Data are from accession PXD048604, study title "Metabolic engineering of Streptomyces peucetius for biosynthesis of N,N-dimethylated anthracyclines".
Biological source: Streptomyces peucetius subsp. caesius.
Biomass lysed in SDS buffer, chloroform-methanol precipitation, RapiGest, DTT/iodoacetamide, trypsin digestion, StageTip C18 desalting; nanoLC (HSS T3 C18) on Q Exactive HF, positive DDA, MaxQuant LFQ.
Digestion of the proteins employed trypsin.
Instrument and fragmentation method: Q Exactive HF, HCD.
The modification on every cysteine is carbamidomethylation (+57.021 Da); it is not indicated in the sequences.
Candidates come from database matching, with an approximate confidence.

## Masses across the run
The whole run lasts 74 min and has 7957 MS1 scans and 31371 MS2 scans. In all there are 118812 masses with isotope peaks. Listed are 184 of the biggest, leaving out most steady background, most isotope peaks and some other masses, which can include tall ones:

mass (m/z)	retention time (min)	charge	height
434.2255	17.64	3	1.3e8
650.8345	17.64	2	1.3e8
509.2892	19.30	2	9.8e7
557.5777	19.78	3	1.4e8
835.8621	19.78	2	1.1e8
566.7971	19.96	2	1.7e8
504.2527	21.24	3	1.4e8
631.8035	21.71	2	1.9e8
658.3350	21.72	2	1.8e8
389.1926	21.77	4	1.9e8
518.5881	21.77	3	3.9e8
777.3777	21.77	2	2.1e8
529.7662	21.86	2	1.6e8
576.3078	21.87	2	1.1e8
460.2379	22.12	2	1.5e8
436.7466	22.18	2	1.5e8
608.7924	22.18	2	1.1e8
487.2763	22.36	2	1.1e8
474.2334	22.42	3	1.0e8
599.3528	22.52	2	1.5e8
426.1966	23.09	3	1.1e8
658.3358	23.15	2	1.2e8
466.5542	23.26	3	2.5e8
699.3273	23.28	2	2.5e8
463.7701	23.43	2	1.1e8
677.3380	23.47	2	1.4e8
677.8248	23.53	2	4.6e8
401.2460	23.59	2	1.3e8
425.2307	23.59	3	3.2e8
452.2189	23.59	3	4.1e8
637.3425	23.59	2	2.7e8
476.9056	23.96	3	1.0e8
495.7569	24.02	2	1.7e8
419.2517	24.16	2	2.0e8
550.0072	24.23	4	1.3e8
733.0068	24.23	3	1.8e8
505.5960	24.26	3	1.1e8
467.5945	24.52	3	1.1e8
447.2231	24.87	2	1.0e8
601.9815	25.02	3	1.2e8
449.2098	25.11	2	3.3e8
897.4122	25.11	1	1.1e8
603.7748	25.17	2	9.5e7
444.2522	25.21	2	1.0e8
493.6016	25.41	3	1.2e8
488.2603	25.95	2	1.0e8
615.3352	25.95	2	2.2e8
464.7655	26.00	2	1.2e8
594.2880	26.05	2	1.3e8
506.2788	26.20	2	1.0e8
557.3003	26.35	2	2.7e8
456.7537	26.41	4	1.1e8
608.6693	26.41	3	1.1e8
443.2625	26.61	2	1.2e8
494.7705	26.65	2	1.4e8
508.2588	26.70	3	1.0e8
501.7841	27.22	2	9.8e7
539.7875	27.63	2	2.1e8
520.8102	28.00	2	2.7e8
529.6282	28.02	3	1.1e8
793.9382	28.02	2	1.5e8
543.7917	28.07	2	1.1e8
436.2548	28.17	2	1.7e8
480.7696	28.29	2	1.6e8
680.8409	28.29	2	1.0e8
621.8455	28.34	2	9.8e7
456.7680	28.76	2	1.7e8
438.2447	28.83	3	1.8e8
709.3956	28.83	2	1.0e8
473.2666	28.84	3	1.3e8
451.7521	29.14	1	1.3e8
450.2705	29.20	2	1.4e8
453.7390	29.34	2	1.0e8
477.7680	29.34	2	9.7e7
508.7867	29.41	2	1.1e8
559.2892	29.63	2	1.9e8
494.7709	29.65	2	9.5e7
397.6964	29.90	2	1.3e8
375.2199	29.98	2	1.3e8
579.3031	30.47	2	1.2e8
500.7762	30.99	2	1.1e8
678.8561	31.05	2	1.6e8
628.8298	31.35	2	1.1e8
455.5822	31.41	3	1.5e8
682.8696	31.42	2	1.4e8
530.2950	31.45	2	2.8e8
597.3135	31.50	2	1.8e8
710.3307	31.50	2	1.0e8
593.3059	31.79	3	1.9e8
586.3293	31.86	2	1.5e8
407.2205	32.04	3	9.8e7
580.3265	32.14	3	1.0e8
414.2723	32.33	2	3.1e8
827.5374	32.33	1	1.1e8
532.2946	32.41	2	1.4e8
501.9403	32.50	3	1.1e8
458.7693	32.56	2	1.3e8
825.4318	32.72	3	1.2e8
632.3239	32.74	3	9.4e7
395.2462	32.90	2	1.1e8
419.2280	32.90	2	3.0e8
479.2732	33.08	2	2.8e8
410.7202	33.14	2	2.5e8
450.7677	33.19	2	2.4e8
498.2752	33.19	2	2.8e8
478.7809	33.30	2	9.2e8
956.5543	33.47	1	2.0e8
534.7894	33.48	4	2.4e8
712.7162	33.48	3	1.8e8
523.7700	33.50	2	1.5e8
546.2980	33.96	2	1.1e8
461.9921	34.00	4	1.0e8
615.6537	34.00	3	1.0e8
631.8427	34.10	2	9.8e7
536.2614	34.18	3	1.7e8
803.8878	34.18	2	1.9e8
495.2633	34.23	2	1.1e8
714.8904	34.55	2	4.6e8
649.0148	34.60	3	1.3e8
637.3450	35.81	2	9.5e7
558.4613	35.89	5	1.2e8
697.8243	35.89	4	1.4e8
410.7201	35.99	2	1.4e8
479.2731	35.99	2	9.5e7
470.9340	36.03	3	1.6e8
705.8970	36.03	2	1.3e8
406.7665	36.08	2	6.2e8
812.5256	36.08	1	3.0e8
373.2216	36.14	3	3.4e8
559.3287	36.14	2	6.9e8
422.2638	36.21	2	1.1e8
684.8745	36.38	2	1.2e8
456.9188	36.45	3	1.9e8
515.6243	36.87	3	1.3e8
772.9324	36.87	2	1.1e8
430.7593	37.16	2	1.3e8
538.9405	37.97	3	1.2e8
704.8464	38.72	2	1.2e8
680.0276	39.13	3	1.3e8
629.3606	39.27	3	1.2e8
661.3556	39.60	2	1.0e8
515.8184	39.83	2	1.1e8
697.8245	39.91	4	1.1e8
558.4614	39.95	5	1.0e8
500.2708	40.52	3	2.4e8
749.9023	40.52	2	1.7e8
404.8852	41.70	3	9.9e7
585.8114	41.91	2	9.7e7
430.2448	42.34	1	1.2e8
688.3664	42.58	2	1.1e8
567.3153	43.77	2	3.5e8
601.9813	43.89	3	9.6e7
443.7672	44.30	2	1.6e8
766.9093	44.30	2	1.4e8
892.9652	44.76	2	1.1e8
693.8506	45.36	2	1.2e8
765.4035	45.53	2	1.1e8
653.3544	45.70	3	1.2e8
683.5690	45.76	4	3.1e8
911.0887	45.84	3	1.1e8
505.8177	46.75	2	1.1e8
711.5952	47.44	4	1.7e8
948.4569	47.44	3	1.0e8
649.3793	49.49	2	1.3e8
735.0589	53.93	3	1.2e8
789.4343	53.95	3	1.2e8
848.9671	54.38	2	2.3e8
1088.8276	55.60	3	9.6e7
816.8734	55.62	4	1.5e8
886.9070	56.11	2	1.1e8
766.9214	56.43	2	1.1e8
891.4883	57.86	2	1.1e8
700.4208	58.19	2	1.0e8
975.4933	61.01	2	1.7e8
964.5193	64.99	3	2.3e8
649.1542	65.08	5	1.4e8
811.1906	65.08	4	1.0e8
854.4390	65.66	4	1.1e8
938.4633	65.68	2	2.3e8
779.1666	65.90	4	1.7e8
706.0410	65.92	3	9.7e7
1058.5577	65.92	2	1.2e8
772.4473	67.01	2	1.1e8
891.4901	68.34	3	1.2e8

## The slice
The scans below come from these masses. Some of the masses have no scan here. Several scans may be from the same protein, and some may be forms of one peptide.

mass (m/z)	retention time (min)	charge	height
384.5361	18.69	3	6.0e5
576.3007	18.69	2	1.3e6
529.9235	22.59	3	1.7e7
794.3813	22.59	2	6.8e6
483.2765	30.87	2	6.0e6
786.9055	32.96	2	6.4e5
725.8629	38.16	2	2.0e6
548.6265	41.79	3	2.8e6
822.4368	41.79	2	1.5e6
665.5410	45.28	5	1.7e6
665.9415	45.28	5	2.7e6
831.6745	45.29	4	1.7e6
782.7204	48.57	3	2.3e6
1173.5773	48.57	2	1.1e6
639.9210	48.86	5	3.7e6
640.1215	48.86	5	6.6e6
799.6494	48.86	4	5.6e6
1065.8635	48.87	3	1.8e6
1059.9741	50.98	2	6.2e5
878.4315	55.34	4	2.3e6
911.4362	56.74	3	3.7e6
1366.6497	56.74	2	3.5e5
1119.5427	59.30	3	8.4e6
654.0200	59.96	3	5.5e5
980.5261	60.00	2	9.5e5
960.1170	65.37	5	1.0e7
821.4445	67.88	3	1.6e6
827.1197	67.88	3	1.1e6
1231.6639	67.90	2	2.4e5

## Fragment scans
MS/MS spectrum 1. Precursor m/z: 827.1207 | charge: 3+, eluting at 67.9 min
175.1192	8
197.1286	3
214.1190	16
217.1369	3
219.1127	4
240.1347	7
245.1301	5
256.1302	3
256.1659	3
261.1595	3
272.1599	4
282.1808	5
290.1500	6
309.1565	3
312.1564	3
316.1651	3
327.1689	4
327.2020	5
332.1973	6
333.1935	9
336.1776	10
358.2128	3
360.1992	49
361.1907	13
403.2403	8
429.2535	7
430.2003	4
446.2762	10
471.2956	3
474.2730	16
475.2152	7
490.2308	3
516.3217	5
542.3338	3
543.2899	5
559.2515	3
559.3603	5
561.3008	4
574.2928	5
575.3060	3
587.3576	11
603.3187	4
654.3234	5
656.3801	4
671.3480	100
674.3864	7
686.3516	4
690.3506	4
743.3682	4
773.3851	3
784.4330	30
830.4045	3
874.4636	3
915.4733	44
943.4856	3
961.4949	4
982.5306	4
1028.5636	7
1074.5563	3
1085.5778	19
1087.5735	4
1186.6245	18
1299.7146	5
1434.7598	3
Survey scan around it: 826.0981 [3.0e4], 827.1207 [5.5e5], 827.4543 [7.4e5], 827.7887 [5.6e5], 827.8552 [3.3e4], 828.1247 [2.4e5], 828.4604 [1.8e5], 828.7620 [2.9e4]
Peptide call: AAAFLLSP[Oxidation]AASYLTGIMLPVDGGAR picked at isotope +1
Estimated probability: 90%
Ions assigned: 175.1192 (y1), 197.1286 (internal-PV), 214.1190 (b3), 217.1369 (internal-IM-CO), 219.1127 (internal-AF), 245.1301 (internal-IM), 256.1302 (internal-P[Oxidation]AA), 261.1595 (internal-FL), 272.1599 (internal-LTG), 290.1500 (internal-AAF), 312.1564 (internal-PVD), 327.1689 (y7-H2O(2+)), 332.1973 (internal-AFL), 333.1935 (a4), 336.1776 (y7(2+)), 360.1992 (y4), 361.1907 (b4), 446.2762 (a5), 474.2730 (b5), 543.2899 (y11(2+)), 559.3603 (a6), 574.2928 (y6), 587.3576 (b6), 654.3234 (y7-NH3), 656.3801 (b7-H2O), 671.3480 (y7), 674.3864 (b7), 784.4330 (y8), 915.4733 (y9), 1028.5636 (y10), 1085.5778 (y11), 1186.6245 (y12), 1299.7146 (y13)

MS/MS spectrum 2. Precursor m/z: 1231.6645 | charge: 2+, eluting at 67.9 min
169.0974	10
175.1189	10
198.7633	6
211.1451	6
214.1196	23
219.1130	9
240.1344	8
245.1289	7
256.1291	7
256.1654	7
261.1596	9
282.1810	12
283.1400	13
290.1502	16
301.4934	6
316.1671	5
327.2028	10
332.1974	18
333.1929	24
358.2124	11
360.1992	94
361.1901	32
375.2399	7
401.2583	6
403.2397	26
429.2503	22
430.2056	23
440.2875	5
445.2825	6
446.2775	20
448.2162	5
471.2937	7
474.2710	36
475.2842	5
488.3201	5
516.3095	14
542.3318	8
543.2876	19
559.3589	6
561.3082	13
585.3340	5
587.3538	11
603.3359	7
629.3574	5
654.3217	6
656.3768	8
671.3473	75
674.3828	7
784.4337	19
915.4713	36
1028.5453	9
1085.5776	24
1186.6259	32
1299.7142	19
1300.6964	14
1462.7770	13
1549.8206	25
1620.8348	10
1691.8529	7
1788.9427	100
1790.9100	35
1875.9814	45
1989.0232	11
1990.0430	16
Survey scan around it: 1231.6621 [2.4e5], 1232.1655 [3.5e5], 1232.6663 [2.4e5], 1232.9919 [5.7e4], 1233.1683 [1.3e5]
Peptide call: AAAFLLSPAASYLTGIMLPVDGGAR
Estimated probability: 99%
Ions assigned: 169.0974 (internal-PA), 175.1189 (y1), 211.1451 (internal-LP), 214.1196 (b3), 219.1130 (internal-AF), 240.1344 (internal-PAA), 256.1291 (internal-SPA), 261.1596 (internal-FL), 290.1502 (internal-AAF), 332.1974 (internal-AFL), 333.1929 (a4), 360.1992 (y4), 361.1901 (b4), 445.2825 (internal-AFLL), 446.2775 (a5), 474.2710 (b5), 559.3589 (a6), 587.3538 (b6), 654.3217 (y7-NH3), 656.3768 (b7-H2O), 671.3473 (y7), 674.3828 (b7), 784.4337 (y8), 915.4713 (y9), 1028.5453 (y10), 1085.5776 (y11), 1186.6259 (y12), 1299.7142 (y13), 1462.7770 (y14), 1549.8206 (y15), 1620.8348 (y16), 1691.8529 (y17), 1788.9427 (y18), 1875.9814 (y19), 1989.0232 (y20), 1990.0430 (y20 M+1)

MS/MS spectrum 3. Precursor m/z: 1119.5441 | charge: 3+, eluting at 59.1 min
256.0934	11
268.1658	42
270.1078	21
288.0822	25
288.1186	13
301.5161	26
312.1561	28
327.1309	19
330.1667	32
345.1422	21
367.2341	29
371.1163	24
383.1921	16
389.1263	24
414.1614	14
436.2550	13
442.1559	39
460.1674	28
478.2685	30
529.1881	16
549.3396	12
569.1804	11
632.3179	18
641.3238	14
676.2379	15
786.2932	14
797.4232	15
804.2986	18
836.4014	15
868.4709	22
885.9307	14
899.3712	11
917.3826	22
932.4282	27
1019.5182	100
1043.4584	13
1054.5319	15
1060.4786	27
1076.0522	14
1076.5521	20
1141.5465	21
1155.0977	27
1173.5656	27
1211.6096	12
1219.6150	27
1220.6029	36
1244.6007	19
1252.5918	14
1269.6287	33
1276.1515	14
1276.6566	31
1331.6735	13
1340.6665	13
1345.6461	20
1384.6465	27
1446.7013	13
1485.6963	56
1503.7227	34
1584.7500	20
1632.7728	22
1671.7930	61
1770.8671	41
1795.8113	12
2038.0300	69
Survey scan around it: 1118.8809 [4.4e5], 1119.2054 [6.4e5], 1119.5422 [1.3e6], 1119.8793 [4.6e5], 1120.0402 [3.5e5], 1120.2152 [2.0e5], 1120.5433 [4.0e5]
Peptide call: DGDTASEQLEASLPAVVSVTDQSGEARYPSFK picked at isotope +2
Estimated probability: 99%
Ions assigned: 268.1658 (internal-PAV), 270.1078 (internal-DTA-H2O), 288.0822 (b3), 288.1186 (internal-DTA), 327.1309 (internal-SEQ-H2O), 345.1422 (internal-SEQ), 367.2341 (internal-PAVV), 371.1163 (b4-H2O), 389.1263 (b4), 442.1559 (b5-H2O), 460.1674 (b5), 478.2685 (y4), 529.1881 (b6-H2O), 641.3238 (y5), 676.2379 (b7), 786.2932 (b8-H2O), 797.4232 (y6), 804.2986 (b8), 836.4014 (y15(2+)), 868.4709 (y7), 885.9307 (y16(2+)), 899.3712 (b9-H2O), 917.3826 (b9), 1019.5182 (y19(2+)), 1054.5319 (y9), 1076.0522 (y20(2+)), 1076.5521 (y20(2+) M+1), 1141.5465 (y10), 1155.0977 (y22(2+)), 1219.6150 (y23(2+)), 1252.5918 (y11-NH3), 1269.6287 (y11), 1276.1515 (y24(2+)), 1276.6566 (y24(2+) M+1), 1331.6735 (y25-NH3(2+)), 1384.6465 (y12), 1485.6963 (b15), 1584.7500 (b16), 1671.7930 (y15), 1770.8671 (b18), 2038.0300 (y19)

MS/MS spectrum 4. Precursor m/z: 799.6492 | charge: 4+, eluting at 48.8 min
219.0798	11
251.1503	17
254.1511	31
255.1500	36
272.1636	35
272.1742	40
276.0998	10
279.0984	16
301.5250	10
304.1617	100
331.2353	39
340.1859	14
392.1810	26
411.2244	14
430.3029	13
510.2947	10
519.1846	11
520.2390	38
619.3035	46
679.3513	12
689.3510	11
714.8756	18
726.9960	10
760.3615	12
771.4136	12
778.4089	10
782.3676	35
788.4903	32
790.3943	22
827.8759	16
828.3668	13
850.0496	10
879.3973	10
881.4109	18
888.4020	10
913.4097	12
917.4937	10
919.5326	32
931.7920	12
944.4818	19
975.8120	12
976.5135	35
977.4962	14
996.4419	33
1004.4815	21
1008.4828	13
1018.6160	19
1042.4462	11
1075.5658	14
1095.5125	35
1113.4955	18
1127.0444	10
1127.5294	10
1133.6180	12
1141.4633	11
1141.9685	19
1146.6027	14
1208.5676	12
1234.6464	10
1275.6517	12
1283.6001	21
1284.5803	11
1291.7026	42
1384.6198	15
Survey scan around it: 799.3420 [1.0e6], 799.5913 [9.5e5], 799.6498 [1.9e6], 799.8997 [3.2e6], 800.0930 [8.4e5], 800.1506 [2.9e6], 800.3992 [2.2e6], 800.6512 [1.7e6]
Peptide call: ALSMGADKAVHVEDDDLHGTDVMGTSLVLAK
Estimated probability: 99%
Ions assigned: 254.1511 (b3-H2O), 272.1636 (b3), 276.0998 (internal-SMG), 331.2353 (y3), 430.3029 (y4), 714.8756 (y14(2+)), 771.4136 (y15(2+)), 788.4903 (y8), 827.8759 (b16(2+)), 919.5326 (y9), 931.7920 (y27(3+)), 944.4818 (b10), 1004.4815 (y29(3+)), 1008.4828 (y19(2+)), 1018.6160 (y10), 1133.6180 (y11), 1275.6517 (y24(2+)), 1283.6001 (b25(2+)), 1291.7026 (y13)
Likely also present: WISSNHYDCSYEMHTGLAEMYVTDER, charge 4, m/z 799.34; its peaks: 304.1617 (y2), 520.2390 (y4), 619.3035 (y5), 782.3676 (y6), 888.4020 (b7), 913.4097 (y7), 1113.4955 (y9)

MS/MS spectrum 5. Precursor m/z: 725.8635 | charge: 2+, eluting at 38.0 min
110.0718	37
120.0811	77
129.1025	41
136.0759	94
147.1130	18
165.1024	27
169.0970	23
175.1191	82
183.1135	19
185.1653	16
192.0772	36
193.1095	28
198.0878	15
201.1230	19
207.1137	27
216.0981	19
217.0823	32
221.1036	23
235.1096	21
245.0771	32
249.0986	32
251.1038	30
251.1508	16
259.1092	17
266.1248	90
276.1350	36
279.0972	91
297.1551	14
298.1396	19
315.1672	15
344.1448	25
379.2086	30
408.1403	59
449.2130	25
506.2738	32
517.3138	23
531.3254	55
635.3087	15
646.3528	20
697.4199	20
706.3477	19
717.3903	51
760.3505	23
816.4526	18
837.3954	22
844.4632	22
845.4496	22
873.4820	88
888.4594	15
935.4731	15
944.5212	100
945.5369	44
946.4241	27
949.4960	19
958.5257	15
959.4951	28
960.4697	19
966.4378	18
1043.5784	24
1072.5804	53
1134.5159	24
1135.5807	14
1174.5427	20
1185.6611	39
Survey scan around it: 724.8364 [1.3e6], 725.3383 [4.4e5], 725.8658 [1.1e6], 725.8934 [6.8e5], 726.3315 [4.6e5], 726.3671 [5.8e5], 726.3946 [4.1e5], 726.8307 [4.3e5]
Peptide call: YDEVAGVADASVVR
Estimated probability: 99%
Ions assigned: 136.0759 (immonium Y), 175.1191 (y1), 251.1038 (a2), 279.0972 (b2), 344.1448 (internal-DEV), 408.1403 (b3), 531.3254 (y5), 646.3528 (y6), 717.3903 (y7), 816.4526 (y8), 873.4820 (y9), 944.5212 (y10), 1043.5784 (y11)

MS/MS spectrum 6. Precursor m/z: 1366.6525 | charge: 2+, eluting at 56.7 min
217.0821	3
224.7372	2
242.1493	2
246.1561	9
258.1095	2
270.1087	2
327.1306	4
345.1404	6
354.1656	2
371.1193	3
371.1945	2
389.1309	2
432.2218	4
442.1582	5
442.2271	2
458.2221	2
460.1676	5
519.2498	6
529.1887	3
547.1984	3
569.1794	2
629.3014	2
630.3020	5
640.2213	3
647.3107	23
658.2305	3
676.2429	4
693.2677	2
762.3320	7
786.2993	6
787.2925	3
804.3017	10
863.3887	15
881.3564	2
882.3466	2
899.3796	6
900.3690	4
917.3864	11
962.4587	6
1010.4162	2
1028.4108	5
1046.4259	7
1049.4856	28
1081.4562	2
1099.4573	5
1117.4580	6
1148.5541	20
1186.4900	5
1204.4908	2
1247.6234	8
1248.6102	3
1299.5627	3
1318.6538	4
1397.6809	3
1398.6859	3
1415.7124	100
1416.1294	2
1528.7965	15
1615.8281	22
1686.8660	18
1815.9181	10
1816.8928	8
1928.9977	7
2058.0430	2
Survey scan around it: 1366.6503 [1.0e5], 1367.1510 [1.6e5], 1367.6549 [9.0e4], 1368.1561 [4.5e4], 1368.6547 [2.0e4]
Peptide call: DGDTASEQLEASLPAVVSVTDQSGEAR
Estimated probability: 99%
Ions assigned: 217.0821 (internal-DT), 242.1493 (internal-QL), 246.1561 (y2), 258.1095 (internal-EQ), 327.1306 (internal-SEQ-H2O), 345.1404 (internal-SEQ), 371.1193 (b4-H2O), 371.1945 (internal-EQL), 389.1309 (b4), 432.2218 (y4), 442.1582 (b5-H2O), 442.2271 (internal-QLEA), 458.2221 (internal-SEQL), 460.1676 (b5), 519.2498 (y5), 529.1887 (b6-H2O), 547.1984 (b6), 629.3014 (y6-H2O), 647.3107 (y6), 658.2305 (b7-H2O), 676.2429 (b7), 762.3320 (y7), 804.3017 (b8), 863.3887 (y8), 899.3796 (b9-H2O), 917.3864 (b9), 962.4587 (y9), 1028.4108 (b10-H2O), 1046.4259 (b10), 1049.4856 (y10), 1099.4573 (b11-H2O), 1117.4580 (b11), 1148.5541 (y11), 1186.4900 (b12-H2O), 1204.4908 (b12), 1247.6234 (y12), 1299.5627 (b13-H2O), 1318.6538 (y13), 1398.6859 (y14-NH3), 1415.7124 (y14), 1528.7965 (y15), 1615.8281 (y16), 1686.8660 (y17), 1815.9181 (y18), 1928.9977 (y19)

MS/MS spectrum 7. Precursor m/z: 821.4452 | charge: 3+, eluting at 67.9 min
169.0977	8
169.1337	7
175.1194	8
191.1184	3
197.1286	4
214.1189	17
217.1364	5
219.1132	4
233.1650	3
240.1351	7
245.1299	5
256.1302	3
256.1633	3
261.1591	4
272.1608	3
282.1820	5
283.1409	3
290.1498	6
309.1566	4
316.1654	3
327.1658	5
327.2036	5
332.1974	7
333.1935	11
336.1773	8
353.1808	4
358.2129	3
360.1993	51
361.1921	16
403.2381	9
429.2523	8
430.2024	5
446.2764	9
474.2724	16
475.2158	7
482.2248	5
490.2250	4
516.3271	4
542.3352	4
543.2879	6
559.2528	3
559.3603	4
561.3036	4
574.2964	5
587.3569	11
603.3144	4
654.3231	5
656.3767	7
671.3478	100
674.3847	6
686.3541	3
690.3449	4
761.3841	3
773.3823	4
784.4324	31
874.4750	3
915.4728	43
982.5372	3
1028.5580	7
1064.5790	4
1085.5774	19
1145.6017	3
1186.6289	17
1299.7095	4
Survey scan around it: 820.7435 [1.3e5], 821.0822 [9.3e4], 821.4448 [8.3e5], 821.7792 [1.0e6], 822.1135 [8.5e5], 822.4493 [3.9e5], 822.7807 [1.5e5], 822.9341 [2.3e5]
Same neutral mass as scan 2, at another charge and at about the same time. Shared peaks include scan 2's y4, y7, y8, y9, y10, y11, y12 and y13.
Peptide call: AAAFLLSPAASYLTGIMLPVDGGAR
Estimated probability: 99%
Ions assigned: 169.0977 (internal-PA), 169.1337 (internal-PV-CO), 175.1194 (y1), 191.1184 (internal-AF-CO), 197.1286 (internal-PV), 214.1189 (b3), 217.1364 (internal-IM-CO), 219.1132 (internal-AF), 233.1650 (internal-FL-CO), 240.1351 (internal-PAA), 245.1299 (internal-IM), 256.1302 (internal-SPA), 261.1591 (internal-FL), 272.1608 (internal-LTG), 290.1498 (internal-AAF), 327.1658 (internal-SPAA), 332.1974 (internal-AFL), 336.1773 (y7(2+)), 360.1993 (y4), 446.2764 (a5), 474.2724 (b5), 543.2879 (y11(2+)), 559.3603 (a6), 574.2964 (y6), 587.3569 (b6), 603.3144 (internal-PAASYL), 654.3231 (y7-NH3), 656.3767 (b7-H2O), 671.3478 (y7), 674.3847 (b7), 784.4324 (y8), 915.4728 (y9), 982.5372 (b11-H2O), 1028.5580 (y10), 1085.5774 (y11), 1145.6017 (b12-H2O), 1186.6289 (y12), 1299.7095 (y13)

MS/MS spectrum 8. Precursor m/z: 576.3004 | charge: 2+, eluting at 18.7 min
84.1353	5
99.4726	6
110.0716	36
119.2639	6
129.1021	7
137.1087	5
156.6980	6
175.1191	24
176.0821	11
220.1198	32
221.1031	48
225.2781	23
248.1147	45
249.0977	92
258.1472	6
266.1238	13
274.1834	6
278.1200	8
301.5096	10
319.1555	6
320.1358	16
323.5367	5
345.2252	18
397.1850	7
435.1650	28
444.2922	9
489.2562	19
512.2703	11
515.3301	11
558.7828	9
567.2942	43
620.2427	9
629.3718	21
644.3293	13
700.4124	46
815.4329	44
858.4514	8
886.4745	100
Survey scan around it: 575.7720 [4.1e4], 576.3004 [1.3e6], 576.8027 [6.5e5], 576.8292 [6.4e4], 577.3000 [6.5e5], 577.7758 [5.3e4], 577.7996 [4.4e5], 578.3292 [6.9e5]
Peptide call: QHADANAVAVR
Estimated probability: 99%
Ions assigned: 110.0716 (immonium H), 175.1191 (y1), 248.1147 (b2-H2O), 249.0977 (b2-NH3), 266.1238 (b2), 274.1834 (y2), 319.1555 (b3-H2O), 320.1358 (b3-NH3), 345.2252 (y3), 435.1650 (b4-NH3), 444.2922 (y4), 512.2703 (y10(2+)), 515.3301 (y5), 567.2942 (precursor-H2O(2+)), 620.2427 (b6-NH3), 629.3718 (y6), 700.4124 (y7), 815.4329 (y8), 886.4745 (y9)

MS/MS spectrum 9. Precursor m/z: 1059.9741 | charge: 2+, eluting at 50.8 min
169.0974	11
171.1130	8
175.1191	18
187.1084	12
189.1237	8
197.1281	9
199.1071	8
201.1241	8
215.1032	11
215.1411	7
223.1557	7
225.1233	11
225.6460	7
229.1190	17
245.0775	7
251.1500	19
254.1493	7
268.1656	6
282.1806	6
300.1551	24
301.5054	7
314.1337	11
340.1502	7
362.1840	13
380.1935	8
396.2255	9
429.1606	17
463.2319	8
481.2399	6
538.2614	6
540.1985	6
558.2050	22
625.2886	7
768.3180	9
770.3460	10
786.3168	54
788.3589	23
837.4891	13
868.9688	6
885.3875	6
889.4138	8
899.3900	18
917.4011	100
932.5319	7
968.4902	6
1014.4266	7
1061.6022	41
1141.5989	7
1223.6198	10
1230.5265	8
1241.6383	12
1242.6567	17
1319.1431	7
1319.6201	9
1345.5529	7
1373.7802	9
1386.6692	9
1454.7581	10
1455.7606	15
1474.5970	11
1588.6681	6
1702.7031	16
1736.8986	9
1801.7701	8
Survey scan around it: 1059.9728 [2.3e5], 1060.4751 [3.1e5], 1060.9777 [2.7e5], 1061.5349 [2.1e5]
Peptide call: HLETGSYEPTDDELDVEGL
Estimated probability: 99%
Ions assigned: 171.1130 (y2-H2O), 189.1237 (y2), 223.1557 (a2), 251.1500 (b2), 300.1551 (y3-H2O), 314.1337 (internal-PTD), 362.1840 (b3-H2O), 380.1935 (b3), 429.1606 (internal-PTDD), 463.2319 (b4-H2O), 481.2399 (b4), 538.2614 (b5), 558.2050 (internal-PTDDE), 625.2886 (b6), 770.3460 (b7-H2O), 788.3589 (b7), 889.4138 (y8), 899.3900 (b8-H2O), 917.4011 (b8), 1230.5265 (b11), 1345.5529 (b12), 1474.5970 (b13), 1702.7031 (b15), 1801.7701 (b16)

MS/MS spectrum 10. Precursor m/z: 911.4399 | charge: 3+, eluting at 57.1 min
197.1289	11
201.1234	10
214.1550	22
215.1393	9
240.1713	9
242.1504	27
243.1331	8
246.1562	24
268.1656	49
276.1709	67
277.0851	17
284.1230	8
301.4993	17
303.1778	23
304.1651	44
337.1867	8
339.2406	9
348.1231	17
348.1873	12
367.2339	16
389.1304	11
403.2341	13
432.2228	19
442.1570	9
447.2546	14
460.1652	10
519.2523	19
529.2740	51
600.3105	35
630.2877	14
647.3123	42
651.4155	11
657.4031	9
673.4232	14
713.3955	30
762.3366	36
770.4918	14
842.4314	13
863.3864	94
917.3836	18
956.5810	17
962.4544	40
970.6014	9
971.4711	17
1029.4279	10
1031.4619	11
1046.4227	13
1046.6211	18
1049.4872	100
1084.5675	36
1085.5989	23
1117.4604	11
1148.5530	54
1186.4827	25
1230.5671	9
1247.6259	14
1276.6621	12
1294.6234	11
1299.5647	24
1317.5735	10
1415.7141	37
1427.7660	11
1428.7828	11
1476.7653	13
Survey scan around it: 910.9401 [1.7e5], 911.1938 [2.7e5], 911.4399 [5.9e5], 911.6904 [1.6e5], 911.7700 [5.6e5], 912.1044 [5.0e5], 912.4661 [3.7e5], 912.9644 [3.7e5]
The same neutral mass as scan 6, at another charge and at about the same time. Shared peaks include that scan's y6, y7, y8, y9, y10, y11, y12 and y14.
Peptide call: DGDTASEQLEASLPAVVSVTDQSGEAR
Estimated probability: 99%
Ions assigned: 201.1234 (internal-SL), 214.1550 (internal-QL-CO), 215.1393 (internal-LE-CO), 242.1504 (internal-QL), 243.1331 (internal-LE), 246.1562 (y2), 268.1656 (internal-PAV), 367.2339 (internal-PAVV), 389.1304 (b4), 432.2228 (y4), 442.1570 (b5-H2O), 460.1652 (b5), 519.2523 (y5), 630.2877 (y6-NH3), 647.3123 (y6), 762.3366 (y7), 863.3864 (y8), 917.3836 (b9), 962.4544 (y9), 1046.4227 (b10), 1049.4872 (y10), 1117.4604 (b11), 1148.5530 (y11), 1186.4827 (b12-H2O), 1247.6259 (y12), 1299.5647 (b13-H2O), 1317.5735 (b13), 1415.7141 (y14)

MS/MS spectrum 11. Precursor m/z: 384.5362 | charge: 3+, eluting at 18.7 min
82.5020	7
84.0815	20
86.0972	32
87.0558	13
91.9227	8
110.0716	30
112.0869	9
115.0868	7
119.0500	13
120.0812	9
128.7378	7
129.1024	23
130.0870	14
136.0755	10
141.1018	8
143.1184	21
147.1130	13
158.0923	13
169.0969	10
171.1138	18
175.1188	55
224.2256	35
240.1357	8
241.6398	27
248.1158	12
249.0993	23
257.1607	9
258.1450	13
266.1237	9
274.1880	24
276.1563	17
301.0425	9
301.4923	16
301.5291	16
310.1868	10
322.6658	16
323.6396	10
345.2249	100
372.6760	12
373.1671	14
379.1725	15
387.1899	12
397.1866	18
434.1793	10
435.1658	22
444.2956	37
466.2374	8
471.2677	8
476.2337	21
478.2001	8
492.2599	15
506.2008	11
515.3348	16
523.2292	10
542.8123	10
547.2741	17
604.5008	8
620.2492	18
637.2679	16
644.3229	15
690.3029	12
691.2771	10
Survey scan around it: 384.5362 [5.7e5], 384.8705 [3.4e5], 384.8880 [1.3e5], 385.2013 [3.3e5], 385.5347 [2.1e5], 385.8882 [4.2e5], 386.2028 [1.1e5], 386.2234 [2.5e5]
Same neutral mass as scan 8, at another charge and at about the same time. Shared peaks include that scan's b2, y1, y2, y3, y4 and y5.
Peptide call: QHADANAVAVR
Estimated probability: 99%
Ions assigned: 87.0558 (immonium N), 110.0716 (immonium H), 112.0869 (immonium R-NH3), 143.1184 (internal-AV-CO), 158.0923 (y1-NH3), 171.1138 (internal-AV), 175.1188 (y1), 248.1158 (b2-H2O), 249.0993 (b2-NH3), 257.1607 (y2-NH3), 266.1237 (b2), 274.1880 (y2), 345.2249 (y3), 434.1793 (b4-H2O), 435.1658 (b4-NH3), 444.2956 (y4), 506.2008 (b5-NH3), 515.3348 (y5), 523.2292 (b5), 620.2492 (b6-NH3), 637.2679 (b6), 690.3029 (b7-H2O), 691.2771 (b7-NH3)

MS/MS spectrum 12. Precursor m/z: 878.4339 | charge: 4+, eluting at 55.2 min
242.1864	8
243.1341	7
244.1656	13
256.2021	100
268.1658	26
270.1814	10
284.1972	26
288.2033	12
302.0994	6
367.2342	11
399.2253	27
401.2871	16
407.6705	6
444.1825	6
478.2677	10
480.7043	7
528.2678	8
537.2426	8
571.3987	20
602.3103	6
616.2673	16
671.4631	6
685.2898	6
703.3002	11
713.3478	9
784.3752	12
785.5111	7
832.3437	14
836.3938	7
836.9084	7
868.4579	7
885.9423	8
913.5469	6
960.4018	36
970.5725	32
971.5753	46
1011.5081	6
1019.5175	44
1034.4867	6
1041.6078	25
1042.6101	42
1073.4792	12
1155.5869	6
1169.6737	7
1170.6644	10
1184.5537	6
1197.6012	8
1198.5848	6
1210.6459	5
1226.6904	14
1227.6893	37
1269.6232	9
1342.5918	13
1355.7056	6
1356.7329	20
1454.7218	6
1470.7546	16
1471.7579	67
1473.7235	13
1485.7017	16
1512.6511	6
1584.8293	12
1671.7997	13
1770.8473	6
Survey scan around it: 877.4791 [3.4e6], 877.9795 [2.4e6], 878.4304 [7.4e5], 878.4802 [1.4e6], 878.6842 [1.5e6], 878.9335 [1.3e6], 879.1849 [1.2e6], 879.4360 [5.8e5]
Peptide call: RDGDTASEQLEASLPAVVSVTDQSGEARYPSFK
Estimated probability: 90%
Ions assigned: 268.1658 (internal-PAV), 270.1814 (internal-AVV), 367.2342 (internal-PAVV), 399.2253 (y6(2+)), 407.6705 (b8-H2O(2+)), 444.1825 (b4), 478.2677 (y4), 480.7043 (b9(2+)), 537.2426 (b10(2+)), 616.2673 (b6), 685.2898 (b7-H2O), 703.3002 (b7), 784.3752 (y14-NH3(2+)), 832.3437 (b8), 836.3938 (y15(2+)), 868.4579 (y7), 885.9423 (y16(2+)), 960.4018 (b9), 1019.5175 (y19(2+)), 1073.4792 (b10), 1269.6232 (y11), 1342.5918 (b13-H2O), 1485.7017 (y13), 1671.7997 (y15), 1770.8473 (y16)

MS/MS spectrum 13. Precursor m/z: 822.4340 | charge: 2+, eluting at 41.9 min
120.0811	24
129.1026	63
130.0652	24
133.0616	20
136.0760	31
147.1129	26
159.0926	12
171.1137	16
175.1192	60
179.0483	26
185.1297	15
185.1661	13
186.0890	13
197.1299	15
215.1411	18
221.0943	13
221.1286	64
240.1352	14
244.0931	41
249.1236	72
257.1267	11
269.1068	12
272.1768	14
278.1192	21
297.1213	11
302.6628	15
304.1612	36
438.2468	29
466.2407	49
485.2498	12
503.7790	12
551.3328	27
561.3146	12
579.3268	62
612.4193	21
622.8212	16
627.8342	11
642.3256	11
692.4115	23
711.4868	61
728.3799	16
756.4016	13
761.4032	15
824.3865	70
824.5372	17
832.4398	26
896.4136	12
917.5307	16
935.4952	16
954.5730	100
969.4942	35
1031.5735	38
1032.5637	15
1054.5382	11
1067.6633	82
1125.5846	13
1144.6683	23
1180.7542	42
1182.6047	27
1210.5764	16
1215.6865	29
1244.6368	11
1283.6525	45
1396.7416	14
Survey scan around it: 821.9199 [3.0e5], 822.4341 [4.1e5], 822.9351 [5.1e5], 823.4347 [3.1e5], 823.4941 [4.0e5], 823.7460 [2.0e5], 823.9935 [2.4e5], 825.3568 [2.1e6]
Peptide call: DQGQALNALSEEIKK
Estimated probability: 90%
Ions assigned: 129.1026 (y1-H2O), 147.1129 (y1), 244.0931 (b2), 756.4016 (y14-NH3(2+)), 917.5307 (y8), 1031.5735 (y9), 1144.6683 (y10), 1215.6865 (y11)

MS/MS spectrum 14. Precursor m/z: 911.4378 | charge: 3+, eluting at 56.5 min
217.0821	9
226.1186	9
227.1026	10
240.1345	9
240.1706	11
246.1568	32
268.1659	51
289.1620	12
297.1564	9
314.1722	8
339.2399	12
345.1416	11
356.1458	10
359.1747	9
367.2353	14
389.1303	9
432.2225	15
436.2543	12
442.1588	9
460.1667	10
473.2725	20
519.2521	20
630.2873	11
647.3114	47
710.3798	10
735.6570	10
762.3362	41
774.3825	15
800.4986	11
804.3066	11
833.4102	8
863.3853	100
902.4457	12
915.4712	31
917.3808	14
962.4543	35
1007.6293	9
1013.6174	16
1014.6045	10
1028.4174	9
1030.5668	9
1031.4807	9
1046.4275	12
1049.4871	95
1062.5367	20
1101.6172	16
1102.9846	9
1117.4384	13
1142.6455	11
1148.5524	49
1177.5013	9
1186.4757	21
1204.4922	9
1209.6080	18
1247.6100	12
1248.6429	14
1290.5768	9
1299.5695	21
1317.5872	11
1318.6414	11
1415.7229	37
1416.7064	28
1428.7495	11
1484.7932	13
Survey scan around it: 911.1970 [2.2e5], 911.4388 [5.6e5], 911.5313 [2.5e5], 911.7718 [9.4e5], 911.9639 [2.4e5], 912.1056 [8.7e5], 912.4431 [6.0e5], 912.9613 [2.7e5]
The same neutral mass as scan 6, in a different charge state and at about the same time. Shared peaks include scan 6's y6, y7, y8, y9, y10, y11, y12 and y14.
Peptide call: DGDTASEQLEASLPAVVSVTDQSGEAR
Estimated probability: 99%
Ions assigned: 217.0821 (internal-DT), 246.1568 (y2), 268.1659 (internal-PAV), 314.1722 (internal-LEA), 345.1416 (internal-SEQ), 367.2353 (internal-PAVV), 389.1303 (b4), 432.2225 (y4), 442.1588 (b5-H2O), 460.1667 (b5), 519.2521 (y5), 630.2873 (y6-NH3), 647.3114 (y6), 762.3362 (y7), 804.3066 (b8), 863.3853 (y8), 917.3808 (b9), 962.4543 (y9), 1028.4174 (b10-H2O), 1031.4807 (y10-H2O), 1046.4275 (b10), 1049.4871 (y10), 1148.5524 (y11), 1186.4757 (b12-H2O), 1204.4922 (b12), 1247.6100 (y12), 1299.5695 (b13-H2O), 1317.5872 (b13), 1415.7229 (y14)

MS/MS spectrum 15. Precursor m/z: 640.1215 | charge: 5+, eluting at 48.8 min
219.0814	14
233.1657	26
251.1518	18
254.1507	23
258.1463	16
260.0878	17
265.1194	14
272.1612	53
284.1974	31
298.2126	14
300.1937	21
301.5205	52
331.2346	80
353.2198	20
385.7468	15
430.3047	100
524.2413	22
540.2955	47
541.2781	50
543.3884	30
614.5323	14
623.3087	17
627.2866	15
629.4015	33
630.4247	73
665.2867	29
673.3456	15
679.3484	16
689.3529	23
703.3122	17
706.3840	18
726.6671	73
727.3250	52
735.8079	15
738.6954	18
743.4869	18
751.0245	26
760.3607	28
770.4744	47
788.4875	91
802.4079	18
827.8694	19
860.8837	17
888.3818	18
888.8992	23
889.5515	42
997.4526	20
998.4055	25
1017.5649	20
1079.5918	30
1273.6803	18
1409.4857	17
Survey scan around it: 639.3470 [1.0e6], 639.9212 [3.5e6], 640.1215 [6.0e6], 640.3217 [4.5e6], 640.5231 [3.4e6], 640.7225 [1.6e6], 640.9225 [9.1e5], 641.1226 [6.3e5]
Peptide call: ALSMGADKAVHVEDDDLHGTDVMGTSLVLAK picked at isotope +1
Estimated probability: 90%
Ions assigned: 219.0814 (internal-SM), 251.1518 (internal-LH), 254.1507 (b3-H2O), 272.1612 (b3), 284.1974 (internal-VLA), 300.1937 (internal-SLV), 331.2346 (y3), 385.7468 (y8-H2O(2+)), 430.3047 (y4), 541.2781 (b11(2+)), 543.3884 (y5), 630.4247 (y6), 726.6671 (b21(3+)), 770.4744 (y8-H2O), 788.4875 (y8), 827.8694 (b16(2+)), 1273.6803 (y13-H2O)

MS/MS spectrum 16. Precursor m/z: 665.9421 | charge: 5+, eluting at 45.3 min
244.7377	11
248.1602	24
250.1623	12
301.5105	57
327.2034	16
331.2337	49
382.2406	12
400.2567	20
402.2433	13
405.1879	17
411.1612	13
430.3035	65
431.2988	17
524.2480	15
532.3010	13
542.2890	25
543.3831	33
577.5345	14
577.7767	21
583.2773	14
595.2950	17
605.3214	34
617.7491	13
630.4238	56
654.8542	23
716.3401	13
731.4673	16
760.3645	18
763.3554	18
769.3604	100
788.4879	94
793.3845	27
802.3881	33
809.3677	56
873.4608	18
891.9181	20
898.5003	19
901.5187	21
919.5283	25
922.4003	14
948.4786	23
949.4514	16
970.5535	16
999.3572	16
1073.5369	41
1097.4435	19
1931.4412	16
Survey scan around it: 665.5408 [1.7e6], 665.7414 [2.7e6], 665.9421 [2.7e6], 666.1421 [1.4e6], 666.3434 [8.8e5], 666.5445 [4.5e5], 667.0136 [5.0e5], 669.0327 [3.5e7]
Peptide call: KALSMGADKAVHVEDDDLHGTDVMGTSLVLAK picked at isotope +2
Estimated probability: 90%
Ions assigned: 331.2337 (y3), 382.2406 (b4-H2O), 400.2567 (b4), 411.1612 (internal-HGTD), 430.3035 (y4), 543.3831 (y5), 605.3214 (b12(2+)), 630.4238 (y6), 654.8542 (b13(2+)), 731.4673 (y7), 769.3604 (b22(3+)), 788.4879 (y8), 802.3881 (b23(3+)), 891.9181 (b17(2+)), 901.5187 (y9-H2O), 919.5283 (y9), 948.4786 (b18(2+))

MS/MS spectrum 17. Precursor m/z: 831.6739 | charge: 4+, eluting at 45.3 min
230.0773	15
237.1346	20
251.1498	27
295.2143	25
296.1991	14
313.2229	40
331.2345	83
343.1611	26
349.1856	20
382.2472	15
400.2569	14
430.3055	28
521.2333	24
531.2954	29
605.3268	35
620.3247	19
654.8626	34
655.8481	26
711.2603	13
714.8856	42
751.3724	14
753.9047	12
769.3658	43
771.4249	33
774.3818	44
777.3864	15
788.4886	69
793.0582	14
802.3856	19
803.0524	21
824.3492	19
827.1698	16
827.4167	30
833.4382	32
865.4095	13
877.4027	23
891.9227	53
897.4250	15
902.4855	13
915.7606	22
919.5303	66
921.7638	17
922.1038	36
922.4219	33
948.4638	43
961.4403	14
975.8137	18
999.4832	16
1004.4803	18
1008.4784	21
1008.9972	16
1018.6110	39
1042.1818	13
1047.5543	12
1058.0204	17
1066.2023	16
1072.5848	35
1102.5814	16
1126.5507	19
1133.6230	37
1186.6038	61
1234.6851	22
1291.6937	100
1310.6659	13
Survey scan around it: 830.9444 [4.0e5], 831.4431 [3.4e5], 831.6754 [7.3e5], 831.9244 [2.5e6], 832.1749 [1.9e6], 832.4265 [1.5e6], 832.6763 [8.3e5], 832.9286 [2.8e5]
Relative to scan 4, this peptide measures about 128.10 Da heavier. Recurring here: scan 4's y9, y10, y11, y13, y14(2+), y15(2+), y19(2+) and y29(3+). Shifted by that mass, divided by the ion's charge: that scan's b3 to 400.2569 (b4 here), b10 to 1072.5848 (b11 here), b16(2+) to 891.9227 (b17(2+) here).
Peptide call: KALSMGADKAVHVEDDDLHGTDVMGTSLVLAK
Estimated probability: 99%
Ions assigned: 237.1346 (internal-VH), 251.1498 (internal-LH), 295.2143 (b3-H2O), 296.1991 (b3-NH3), 313.2229 (b3), 331.2345 (y3), 382.2472 (b4-H2O), 400.2569 (b4), 430.3055 (y4), 531.2954 (b5), 605.3268 (b12(2+)), 654.8626 (b13(2+)), 714.8856 (y14(2+)), 751.3724 (y21(3+)), 769.3658 (b22(3+)), 771.4249 (y15(2+)), 774.3818 (b8), 788.4886 (y8), 802.3856 (b23(3+)), 827.1698 (precursor-H2O(4+)), 827.4167 (precursor-NH3(4+)), 891.9227 (b17(2+)), 902.4855 (b9), 919.5303 (y9), 948.4638 (b18(2+)), 999.4832 (y19-H2O(2+)), 1004.4803 (y29(3+)), 1008.4784 (y19(2+)), 1018.6110 (y10), 1042.1818 (y30(3+)), 1058.0204 (y20(2+)), 1072.5848 (b11), 1126.5507 (y21(2+)), 1133.6230 (y11), 1234.6851 (y12), 1291.6937 (y13)

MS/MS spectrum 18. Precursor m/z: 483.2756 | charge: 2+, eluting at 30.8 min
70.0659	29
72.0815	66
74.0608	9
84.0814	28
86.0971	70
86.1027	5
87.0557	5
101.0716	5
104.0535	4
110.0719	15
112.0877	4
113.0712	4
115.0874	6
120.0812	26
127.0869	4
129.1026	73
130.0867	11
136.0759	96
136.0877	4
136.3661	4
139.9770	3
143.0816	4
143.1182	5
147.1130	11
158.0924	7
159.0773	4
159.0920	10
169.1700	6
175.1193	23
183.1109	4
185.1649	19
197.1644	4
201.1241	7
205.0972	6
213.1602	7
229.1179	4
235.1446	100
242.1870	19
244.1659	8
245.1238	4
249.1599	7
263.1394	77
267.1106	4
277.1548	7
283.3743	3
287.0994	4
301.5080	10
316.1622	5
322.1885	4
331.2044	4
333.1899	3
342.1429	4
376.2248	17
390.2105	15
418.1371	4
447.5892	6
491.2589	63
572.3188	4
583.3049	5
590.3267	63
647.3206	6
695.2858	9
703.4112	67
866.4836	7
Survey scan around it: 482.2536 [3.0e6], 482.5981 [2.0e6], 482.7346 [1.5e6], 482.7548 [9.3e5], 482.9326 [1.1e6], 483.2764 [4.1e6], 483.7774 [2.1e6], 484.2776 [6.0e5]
Peptide call: VYIVTGASR
Estimated probability: 50%
Lower-ranked matches: VYLVTGASR (prob. 50%)
The I/L forms fit the peaks equally well.
Ions assigned for the first candidate: 72.0815 (immonium V), 74.0608 (immonium T), 86.0971 (immonium L/I), 112.0877 (immonium R-NH3), 136.0759 (immonium Y), 158.0924 (y1-NH3), 159.0773 (internal-TG), 175.1193 (y1), 185.1649 (internal-IV-CO), 201.1241 (internal-VT), 213.1602 (internal-IV), 235.1446 (a2), 249.1599 (internal-YI-CO), 263.1394 (b2), 277.1548 (internal-YI), 316.1622 (y3-NH3), 333.1899 (y3), 376.2248 (b3), 390.2105 (y4), 491.2589 (y5), 572.3188 (y6-H2O), 590.3267 (y6), 703.4112 (y7)

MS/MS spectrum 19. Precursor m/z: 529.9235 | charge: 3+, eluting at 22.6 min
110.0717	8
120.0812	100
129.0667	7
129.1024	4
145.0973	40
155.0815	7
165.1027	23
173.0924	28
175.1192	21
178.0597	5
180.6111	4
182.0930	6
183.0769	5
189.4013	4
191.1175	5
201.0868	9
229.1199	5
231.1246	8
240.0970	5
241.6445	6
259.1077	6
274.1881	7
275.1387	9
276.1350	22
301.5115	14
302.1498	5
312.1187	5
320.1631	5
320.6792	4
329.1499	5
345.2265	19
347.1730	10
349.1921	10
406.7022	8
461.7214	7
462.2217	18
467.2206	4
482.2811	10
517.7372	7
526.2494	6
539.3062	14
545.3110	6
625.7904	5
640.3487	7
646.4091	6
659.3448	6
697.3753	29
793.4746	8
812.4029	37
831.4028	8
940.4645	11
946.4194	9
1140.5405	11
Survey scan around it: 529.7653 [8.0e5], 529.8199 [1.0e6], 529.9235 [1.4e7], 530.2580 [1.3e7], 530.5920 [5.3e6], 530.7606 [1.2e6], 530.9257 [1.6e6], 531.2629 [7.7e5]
Peptide call: TAFQAEQN[Deamidated]GTGHAVR
Estimated probability: 99%
Ions assigned: 110.0717 (immonium H), 120.0812 (immonium F), 145.0973 (a2), 155.0815 (b2-H2O), 173.0924 (b2), 175.1192 (y1), 183.0769 (internal-AE-H2O), 201.0868 (internal-AE), 241.6445 (y4(2+)), 274.1881 (y2), 276.1350 (internal-FQ), 302.1498 (b3-H2O), 320.1631 (b3), 320.6792 (y6(2+)), 345.2265 (y3), 347.1730 (internal-AFQ), 349.1921 (y7(2+)), 406.7022 (y8(2+)), 461.7214 (y9-H2O(2+)), 462.2217 (y9-NH3(2+)), 482.2811 (y4), 526.2494 (y10-H2O(2+)), 539.3062 (y5), 625.7904 (y12-H2O(2+)), 640.3487 (y6), 697.3753 (y7), 812.4029 (y8), 940.4645 (y9), 1140.5405 (y11)

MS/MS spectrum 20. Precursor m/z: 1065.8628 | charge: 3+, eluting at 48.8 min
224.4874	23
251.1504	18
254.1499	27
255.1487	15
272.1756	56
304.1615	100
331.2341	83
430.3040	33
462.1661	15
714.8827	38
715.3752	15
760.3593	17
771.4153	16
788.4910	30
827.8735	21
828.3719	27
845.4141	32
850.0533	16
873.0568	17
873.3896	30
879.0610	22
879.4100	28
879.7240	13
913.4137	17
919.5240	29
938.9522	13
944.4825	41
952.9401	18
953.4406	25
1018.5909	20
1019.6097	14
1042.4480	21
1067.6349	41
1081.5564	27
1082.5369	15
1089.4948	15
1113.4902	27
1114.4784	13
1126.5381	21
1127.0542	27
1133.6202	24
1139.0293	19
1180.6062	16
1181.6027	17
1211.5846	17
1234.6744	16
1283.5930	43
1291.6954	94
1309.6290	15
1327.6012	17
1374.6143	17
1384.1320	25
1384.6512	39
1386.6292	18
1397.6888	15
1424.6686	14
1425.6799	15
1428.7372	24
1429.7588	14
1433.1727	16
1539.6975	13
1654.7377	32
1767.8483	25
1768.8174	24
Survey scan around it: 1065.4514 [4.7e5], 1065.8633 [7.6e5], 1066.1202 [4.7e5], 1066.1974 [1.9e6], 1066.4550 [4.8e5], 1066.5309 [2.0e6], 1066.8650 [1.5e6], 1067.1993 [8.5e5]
The same neutral mass as scan 4, in a different charge state and at about the same time. The peaks in common include that scan's y3, y4, y8, y9, y11, y13, y14(2+) and y15(2+).
Peptide call: ALSMGADKAVHVEDDDLHGTDVMGTSLVLAK
Estimated probability: 99%
Ions assigned: 251.1504 (internal-LH), 254.1499 (b3-H2O), 331.2341 (y3), 430.3040 (y4), 714.8827 (y14(2+)), 771.4153 (y15(2+)), 788.4910 (y8), 827.8735 (b16(2+)), 828.3719 (b16(2+) M+1), 845.4141 (b9), 919.5240 (y9), 944.4825 (b10), 952.9401 (b18(2+)), 953.4406 (b18(2+) M+1), 1018.5909 (y10), 1081.5564 (b11), 1089.4948 (b21(2+)), 1126.5381 (y21(2+)), 1133.6202 (y11), 1139.0293 (b22(2+)), 1180.6062 (b12), 1181.6027 (b12 M+1), 1211.5846 (y23(2+)), 1234.6744 (y12), 1283.5930 (b25(2+)), 1291.6954 (y13), 1374.6143 (b27-H2O(2+)), 1424.6686 (b14), 1425.6799 (b14 M+1), 1428.7372 (y14), 1433.1727 (b28(2+)), 1539.6975 (b15), 1654.7377 (b16), 1767.8483 (b17)

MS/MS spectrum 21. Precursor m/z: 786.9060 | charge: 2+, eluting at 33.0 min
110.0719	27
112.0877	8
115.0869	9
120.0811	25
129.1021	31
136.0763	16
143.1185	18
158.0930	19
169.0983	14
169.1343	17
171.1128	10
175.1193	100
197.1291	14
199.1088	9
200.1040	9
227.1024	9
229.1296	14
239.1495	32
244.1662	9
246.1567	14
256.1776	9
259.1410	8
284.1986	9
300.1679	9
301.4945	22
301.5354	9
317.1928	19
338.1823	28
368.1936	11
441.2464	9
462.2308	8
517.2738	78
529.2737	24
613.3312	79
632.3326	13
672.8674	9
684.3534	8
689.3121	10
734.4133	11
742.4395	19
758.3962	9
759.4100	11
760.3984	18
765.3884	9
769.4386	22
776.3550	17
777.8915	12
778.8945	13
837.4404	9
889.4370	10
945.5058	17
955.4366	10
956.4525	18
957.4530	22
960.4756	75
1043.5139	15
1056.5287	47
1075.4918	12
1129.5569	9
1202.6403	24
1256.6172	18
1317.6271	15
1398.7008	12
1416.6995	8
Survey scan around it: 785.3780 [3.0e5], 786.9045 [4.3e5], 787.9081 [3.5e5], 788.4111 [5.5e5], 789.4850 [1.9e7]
Peptide call: VRELDALSGDAEAAR
Estimated probability: 99%
Ions assigned: 112.0877 (immonium R-NH3), 158.0930 (y1-NH3), 175.1193 (y1), 229.1296 (y2-NH3), 239.1495 (b2-NH3), 246.1567 (y2), 256.1776 (b2), 300.1679 (y3-NH3), 317.1928 (y3), 368.1936 (b3-NH3), 517.2738 (y5), 613.3312 (b5), 776.3550 (y8), 777.8915 (precursor-H2O(2+)), 889.4370 (y9), 960.4756 (y10), 1056.5287 (b10), 1075.4918 (y11), 1256.6172 (b12), 1317.6271 (y13), 1398.7008 (b14)

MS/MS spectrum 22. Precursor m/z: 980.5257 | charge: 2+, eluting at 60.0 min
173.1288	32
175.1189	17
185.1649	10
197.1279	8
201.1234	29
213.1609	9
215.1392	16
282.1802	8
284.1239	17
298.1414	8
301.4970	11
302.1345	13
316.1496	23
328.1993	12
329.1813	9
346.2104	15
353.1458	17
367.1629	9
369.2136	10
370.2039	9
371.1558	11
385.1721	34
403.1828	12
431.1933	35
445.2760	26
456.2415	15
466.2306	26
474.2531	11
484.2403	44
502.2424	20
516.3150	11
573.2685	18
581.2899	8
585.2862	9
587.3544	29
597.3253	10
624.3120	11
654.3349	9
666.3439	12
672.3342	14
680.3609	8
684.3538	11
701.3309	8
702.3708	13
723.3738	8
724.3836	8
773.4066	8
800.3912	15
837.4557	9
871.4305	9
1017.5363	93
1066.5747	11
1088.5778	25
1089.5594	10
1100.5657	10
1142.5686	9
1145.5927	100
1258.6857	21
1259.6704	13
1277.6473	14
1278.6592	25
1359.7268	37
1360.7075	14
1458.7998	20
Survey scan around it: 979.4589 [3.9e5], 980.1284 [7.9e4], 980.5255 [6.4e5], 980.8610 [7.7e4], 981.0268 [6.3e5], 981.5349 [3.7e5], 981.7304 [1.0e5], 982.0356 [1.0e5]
Peptide call: SIDSVVTLGAPFADAAVQAK
Estimated probability: 99%
Ions assigned: 173.1288 (a2), 197.1279 (internal-TL-H2O), 201.1234 (b2), 215.1392 (internal-TL), 284.1239 (internal-DSV-H2O), 298.1414 (b3-H2O), 302.1345 (internal-DSV), 316.1496 (b3), 328.1993 (y3-H2O), 329.1813 (y3-NH3), 346.2104 (y3), 385.1721 (b4-H2O), 403.1828 (b4), 431.1933 (internal-PFAD), 445.2760 (y4), 474.2531 (a5), 484.2403 (b5-H2O), 502.2424 (b5), 516.3150 (y5), 573.2685 (internal-PFADAA), 587.3544 (y6), 680.3609 (y14(2+)), 684.3538 (b7-H2O), 702.3708 (b7), 773.4066 (y8), 1017.5363 (y10), 1088.5778 (y11), 1145.5927 (y12), 1258.6857 (b13), 1359.7268 (y14), 1458.7998 (y15)

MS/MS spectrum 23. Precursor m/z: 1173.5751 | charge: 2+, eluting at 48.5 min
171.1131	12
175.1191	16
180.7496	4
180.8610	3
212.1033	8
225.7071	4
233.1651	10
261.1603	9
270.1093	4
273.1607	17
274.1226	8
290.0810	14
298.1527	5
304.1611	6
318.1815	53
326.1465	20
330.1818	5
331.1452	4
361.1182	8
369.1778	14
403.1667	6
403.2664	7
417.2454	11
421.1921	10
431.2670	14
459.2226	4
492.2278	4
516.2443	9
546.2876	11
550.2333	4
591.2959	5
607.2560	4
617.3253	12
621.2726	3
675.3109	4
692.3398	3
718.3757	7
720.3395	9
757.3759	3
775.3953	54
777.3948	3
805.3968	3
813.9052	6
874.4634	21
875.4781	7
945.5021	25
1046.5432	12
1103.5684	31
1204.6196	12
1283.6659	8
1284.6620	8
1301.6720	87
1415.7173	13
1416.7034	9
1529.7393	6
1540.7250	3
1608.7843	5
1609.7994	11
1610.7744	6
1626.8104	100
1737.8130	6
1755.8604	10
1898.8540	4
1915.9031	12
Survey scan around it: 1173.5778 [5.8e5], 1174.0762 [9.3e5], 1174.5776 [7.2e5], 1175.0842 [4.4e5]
Peptide call: AVFLCEPNNPTGTAVGTAELER
Estimated probability: 99%
Ions assigned: 171.1131 (b2), 175.1191 (y1), 212.1033 (internal-PN), 233.1651 (internal-FL-CO), 261.1603 (internal-FL), 274.1226 (internal-LC), 290.0810 (internal-CE), 304.1611 (y2), 318.1815 (b3), 326.1465 (internal-PNN), 403.1667 (internal-LCE), 417.2454 (y3), 421.1921 (internal-FLC), 431.2670 (b4), 546.2876 (y4), 550.2333 (internal-FLCE), 591.2959 (b5), 617.3253 (y5), 692.3398 (a6), 718.3757 (y6), 720.3395 (b6), 775.3953 (y7), 805.3968 (y16-NH3(2+)), 813.9052 (y16(2+)), 874.4634 (y8), 945.5021 (y9), 1046.5432 (y10), 1103.5684 (y11), 1204.6196 (y12), 1283.6659 (y13-H2O), 1284.6620 (y13-H2O M+1), 1301.6720 (y13), 1415.7173 (y14), 1608.7843 (y16-H2O), 1610.7744 (b16-H2O), 1626.8104 (y16), 1755.8604 (y17), 1898.8540 (y18-NH3)

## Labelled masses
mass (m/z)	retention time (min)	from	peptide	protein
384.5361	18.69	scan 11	QHADANAVAVR	-
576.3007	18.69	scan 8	QHADANAVAVR	-
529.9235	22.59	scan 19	TAFQAEQN[Deamidated]GTGHAVR	-
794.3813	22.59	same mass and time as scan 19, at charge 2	TAFQAEQN[Deamidated]GTGHAVR	-
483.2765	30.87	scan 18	VYIVTGASR (I or L uncertain)	SDR family oxidoreductase (A0ABY6I3E0)
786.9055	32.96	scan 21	VRELDALSGDAEAAR	SDR family oxidoreductase (A0ABY6I3E0)
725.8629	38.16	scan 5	YDEVAGVADASVVR	-
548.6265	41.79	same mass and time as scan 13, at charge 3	DQGQALNALSEEIKK	-
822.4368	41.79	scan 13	DQGQALNALSEEIKK	-
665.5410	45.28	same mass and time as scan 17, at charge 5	KALSMGADKAVHVEDDDLHGTDVMGTSLVLAK	Electron transfer flavoprotein subunit beta (A0ABY6I383)
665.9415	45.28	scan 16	KALSMGADKAVHVEDDDLHGTDVMGTSLVLAK picked at isotope +2	Electron transfer flavoprotein subunit beta (A0ABY6I383)
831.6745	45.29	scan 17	KALSMGADKAVHVEDDDLHGTDVMGTSLVLAK	Electron transfer flavoprotein subunit beta (A0ABY6I383)
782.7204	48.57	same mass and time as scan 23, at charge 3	AVFLCEPNNPTGTAVGTAELER	-
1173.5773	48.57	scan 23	AVFLCEPNNPTGTAVGTAELER	-
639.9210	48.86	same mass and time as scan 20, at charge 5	ALSMGADKAVHVEDDDLHGTDVMGTSLVLAK	Electron transfer flavoprotein subunit beta (A0ABY6I383)
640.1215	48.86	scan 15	ALSMGADKAVHVEDDDLHGTDVMGTSLVLAK picked at isotope +1	Electron transfer flavoprotein subunit beta (A0ABY6I383)
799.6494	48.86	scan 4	ALSMGADKAVHVEDDDLHGTDVMGTSLVLAK	Electron transfer flavoprotein subunit beta (A0ABY6I383)
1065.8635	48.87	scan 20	ALSMGADKAVHVEDDDLHGTDVMGTSLVLAK	Electron transfer flavoprotein subunit beta (A0ABY6I383)
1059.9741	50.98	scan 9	HLETGSYEPTDDELDVEGL	-
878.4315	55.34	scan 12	RDGDTASEQLEASLPAVVSVTDQSGEARYPSFK	Electron transfer flavoprotein subunit beta (A0ABY6I383)
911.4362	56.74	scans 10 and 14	DGDTASEQLEASLPAVVSVTDQSGEAR	Electron transfer flavoprotein subunit beta (A0ABY6I383)
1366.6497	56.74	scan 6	DGDTASEQLEASLPAVVSVTDQSGEAR	Electron transfer flavoprotein subunit beta (A0ABY6I383)
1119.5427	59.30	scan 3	DGDTASEQLEASLPAVVSVTDQSGEARYPSFK picked at isotope +2	Electron transfer flavoprotein subunit beta (A0ABY6I383)
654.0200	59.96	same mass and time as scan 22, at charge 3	SIDSVVTLGAPFADAAVQAK	-
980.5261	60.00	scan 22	SIDSVVTLGAPFADAAVQAK	-
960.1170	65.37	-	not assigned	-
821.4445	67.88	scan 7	AAAFLLSPAASYLTGIMLPVDGGAR	SDR family oxidoreductase (A0ABY6I3E0)
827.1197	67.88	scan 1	AAAFLLSP[Oxidation]AASYLTGIMLPVDGGAR picked at isotope +1	SDR family oxidoreductase (A0ABY6I3E0)
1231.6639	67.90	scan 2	AAAFLLSPAASYLTGIMLPVDGGAR	SDR family oxidoreductase (A0ABY6I3E0)

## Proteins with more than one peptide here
- Scans 1, 2, 7, 18 and 21: 3 peptides of SDR family oxidoreductase (OGH68_07975, A0ABY6I3E0). These scans cover residues 9-17, 189-203 and 224-248 of its 251 residues.
- Scans 3, 4, 6, 10, 12, 14, 15, 16, 17 and 20: 5 peptides of Electron transfer flavoprotein subunit beta (OGH68_04230, A0ABY6I383). These scans cover residues 75-106 and 160-192 of its 261 residues.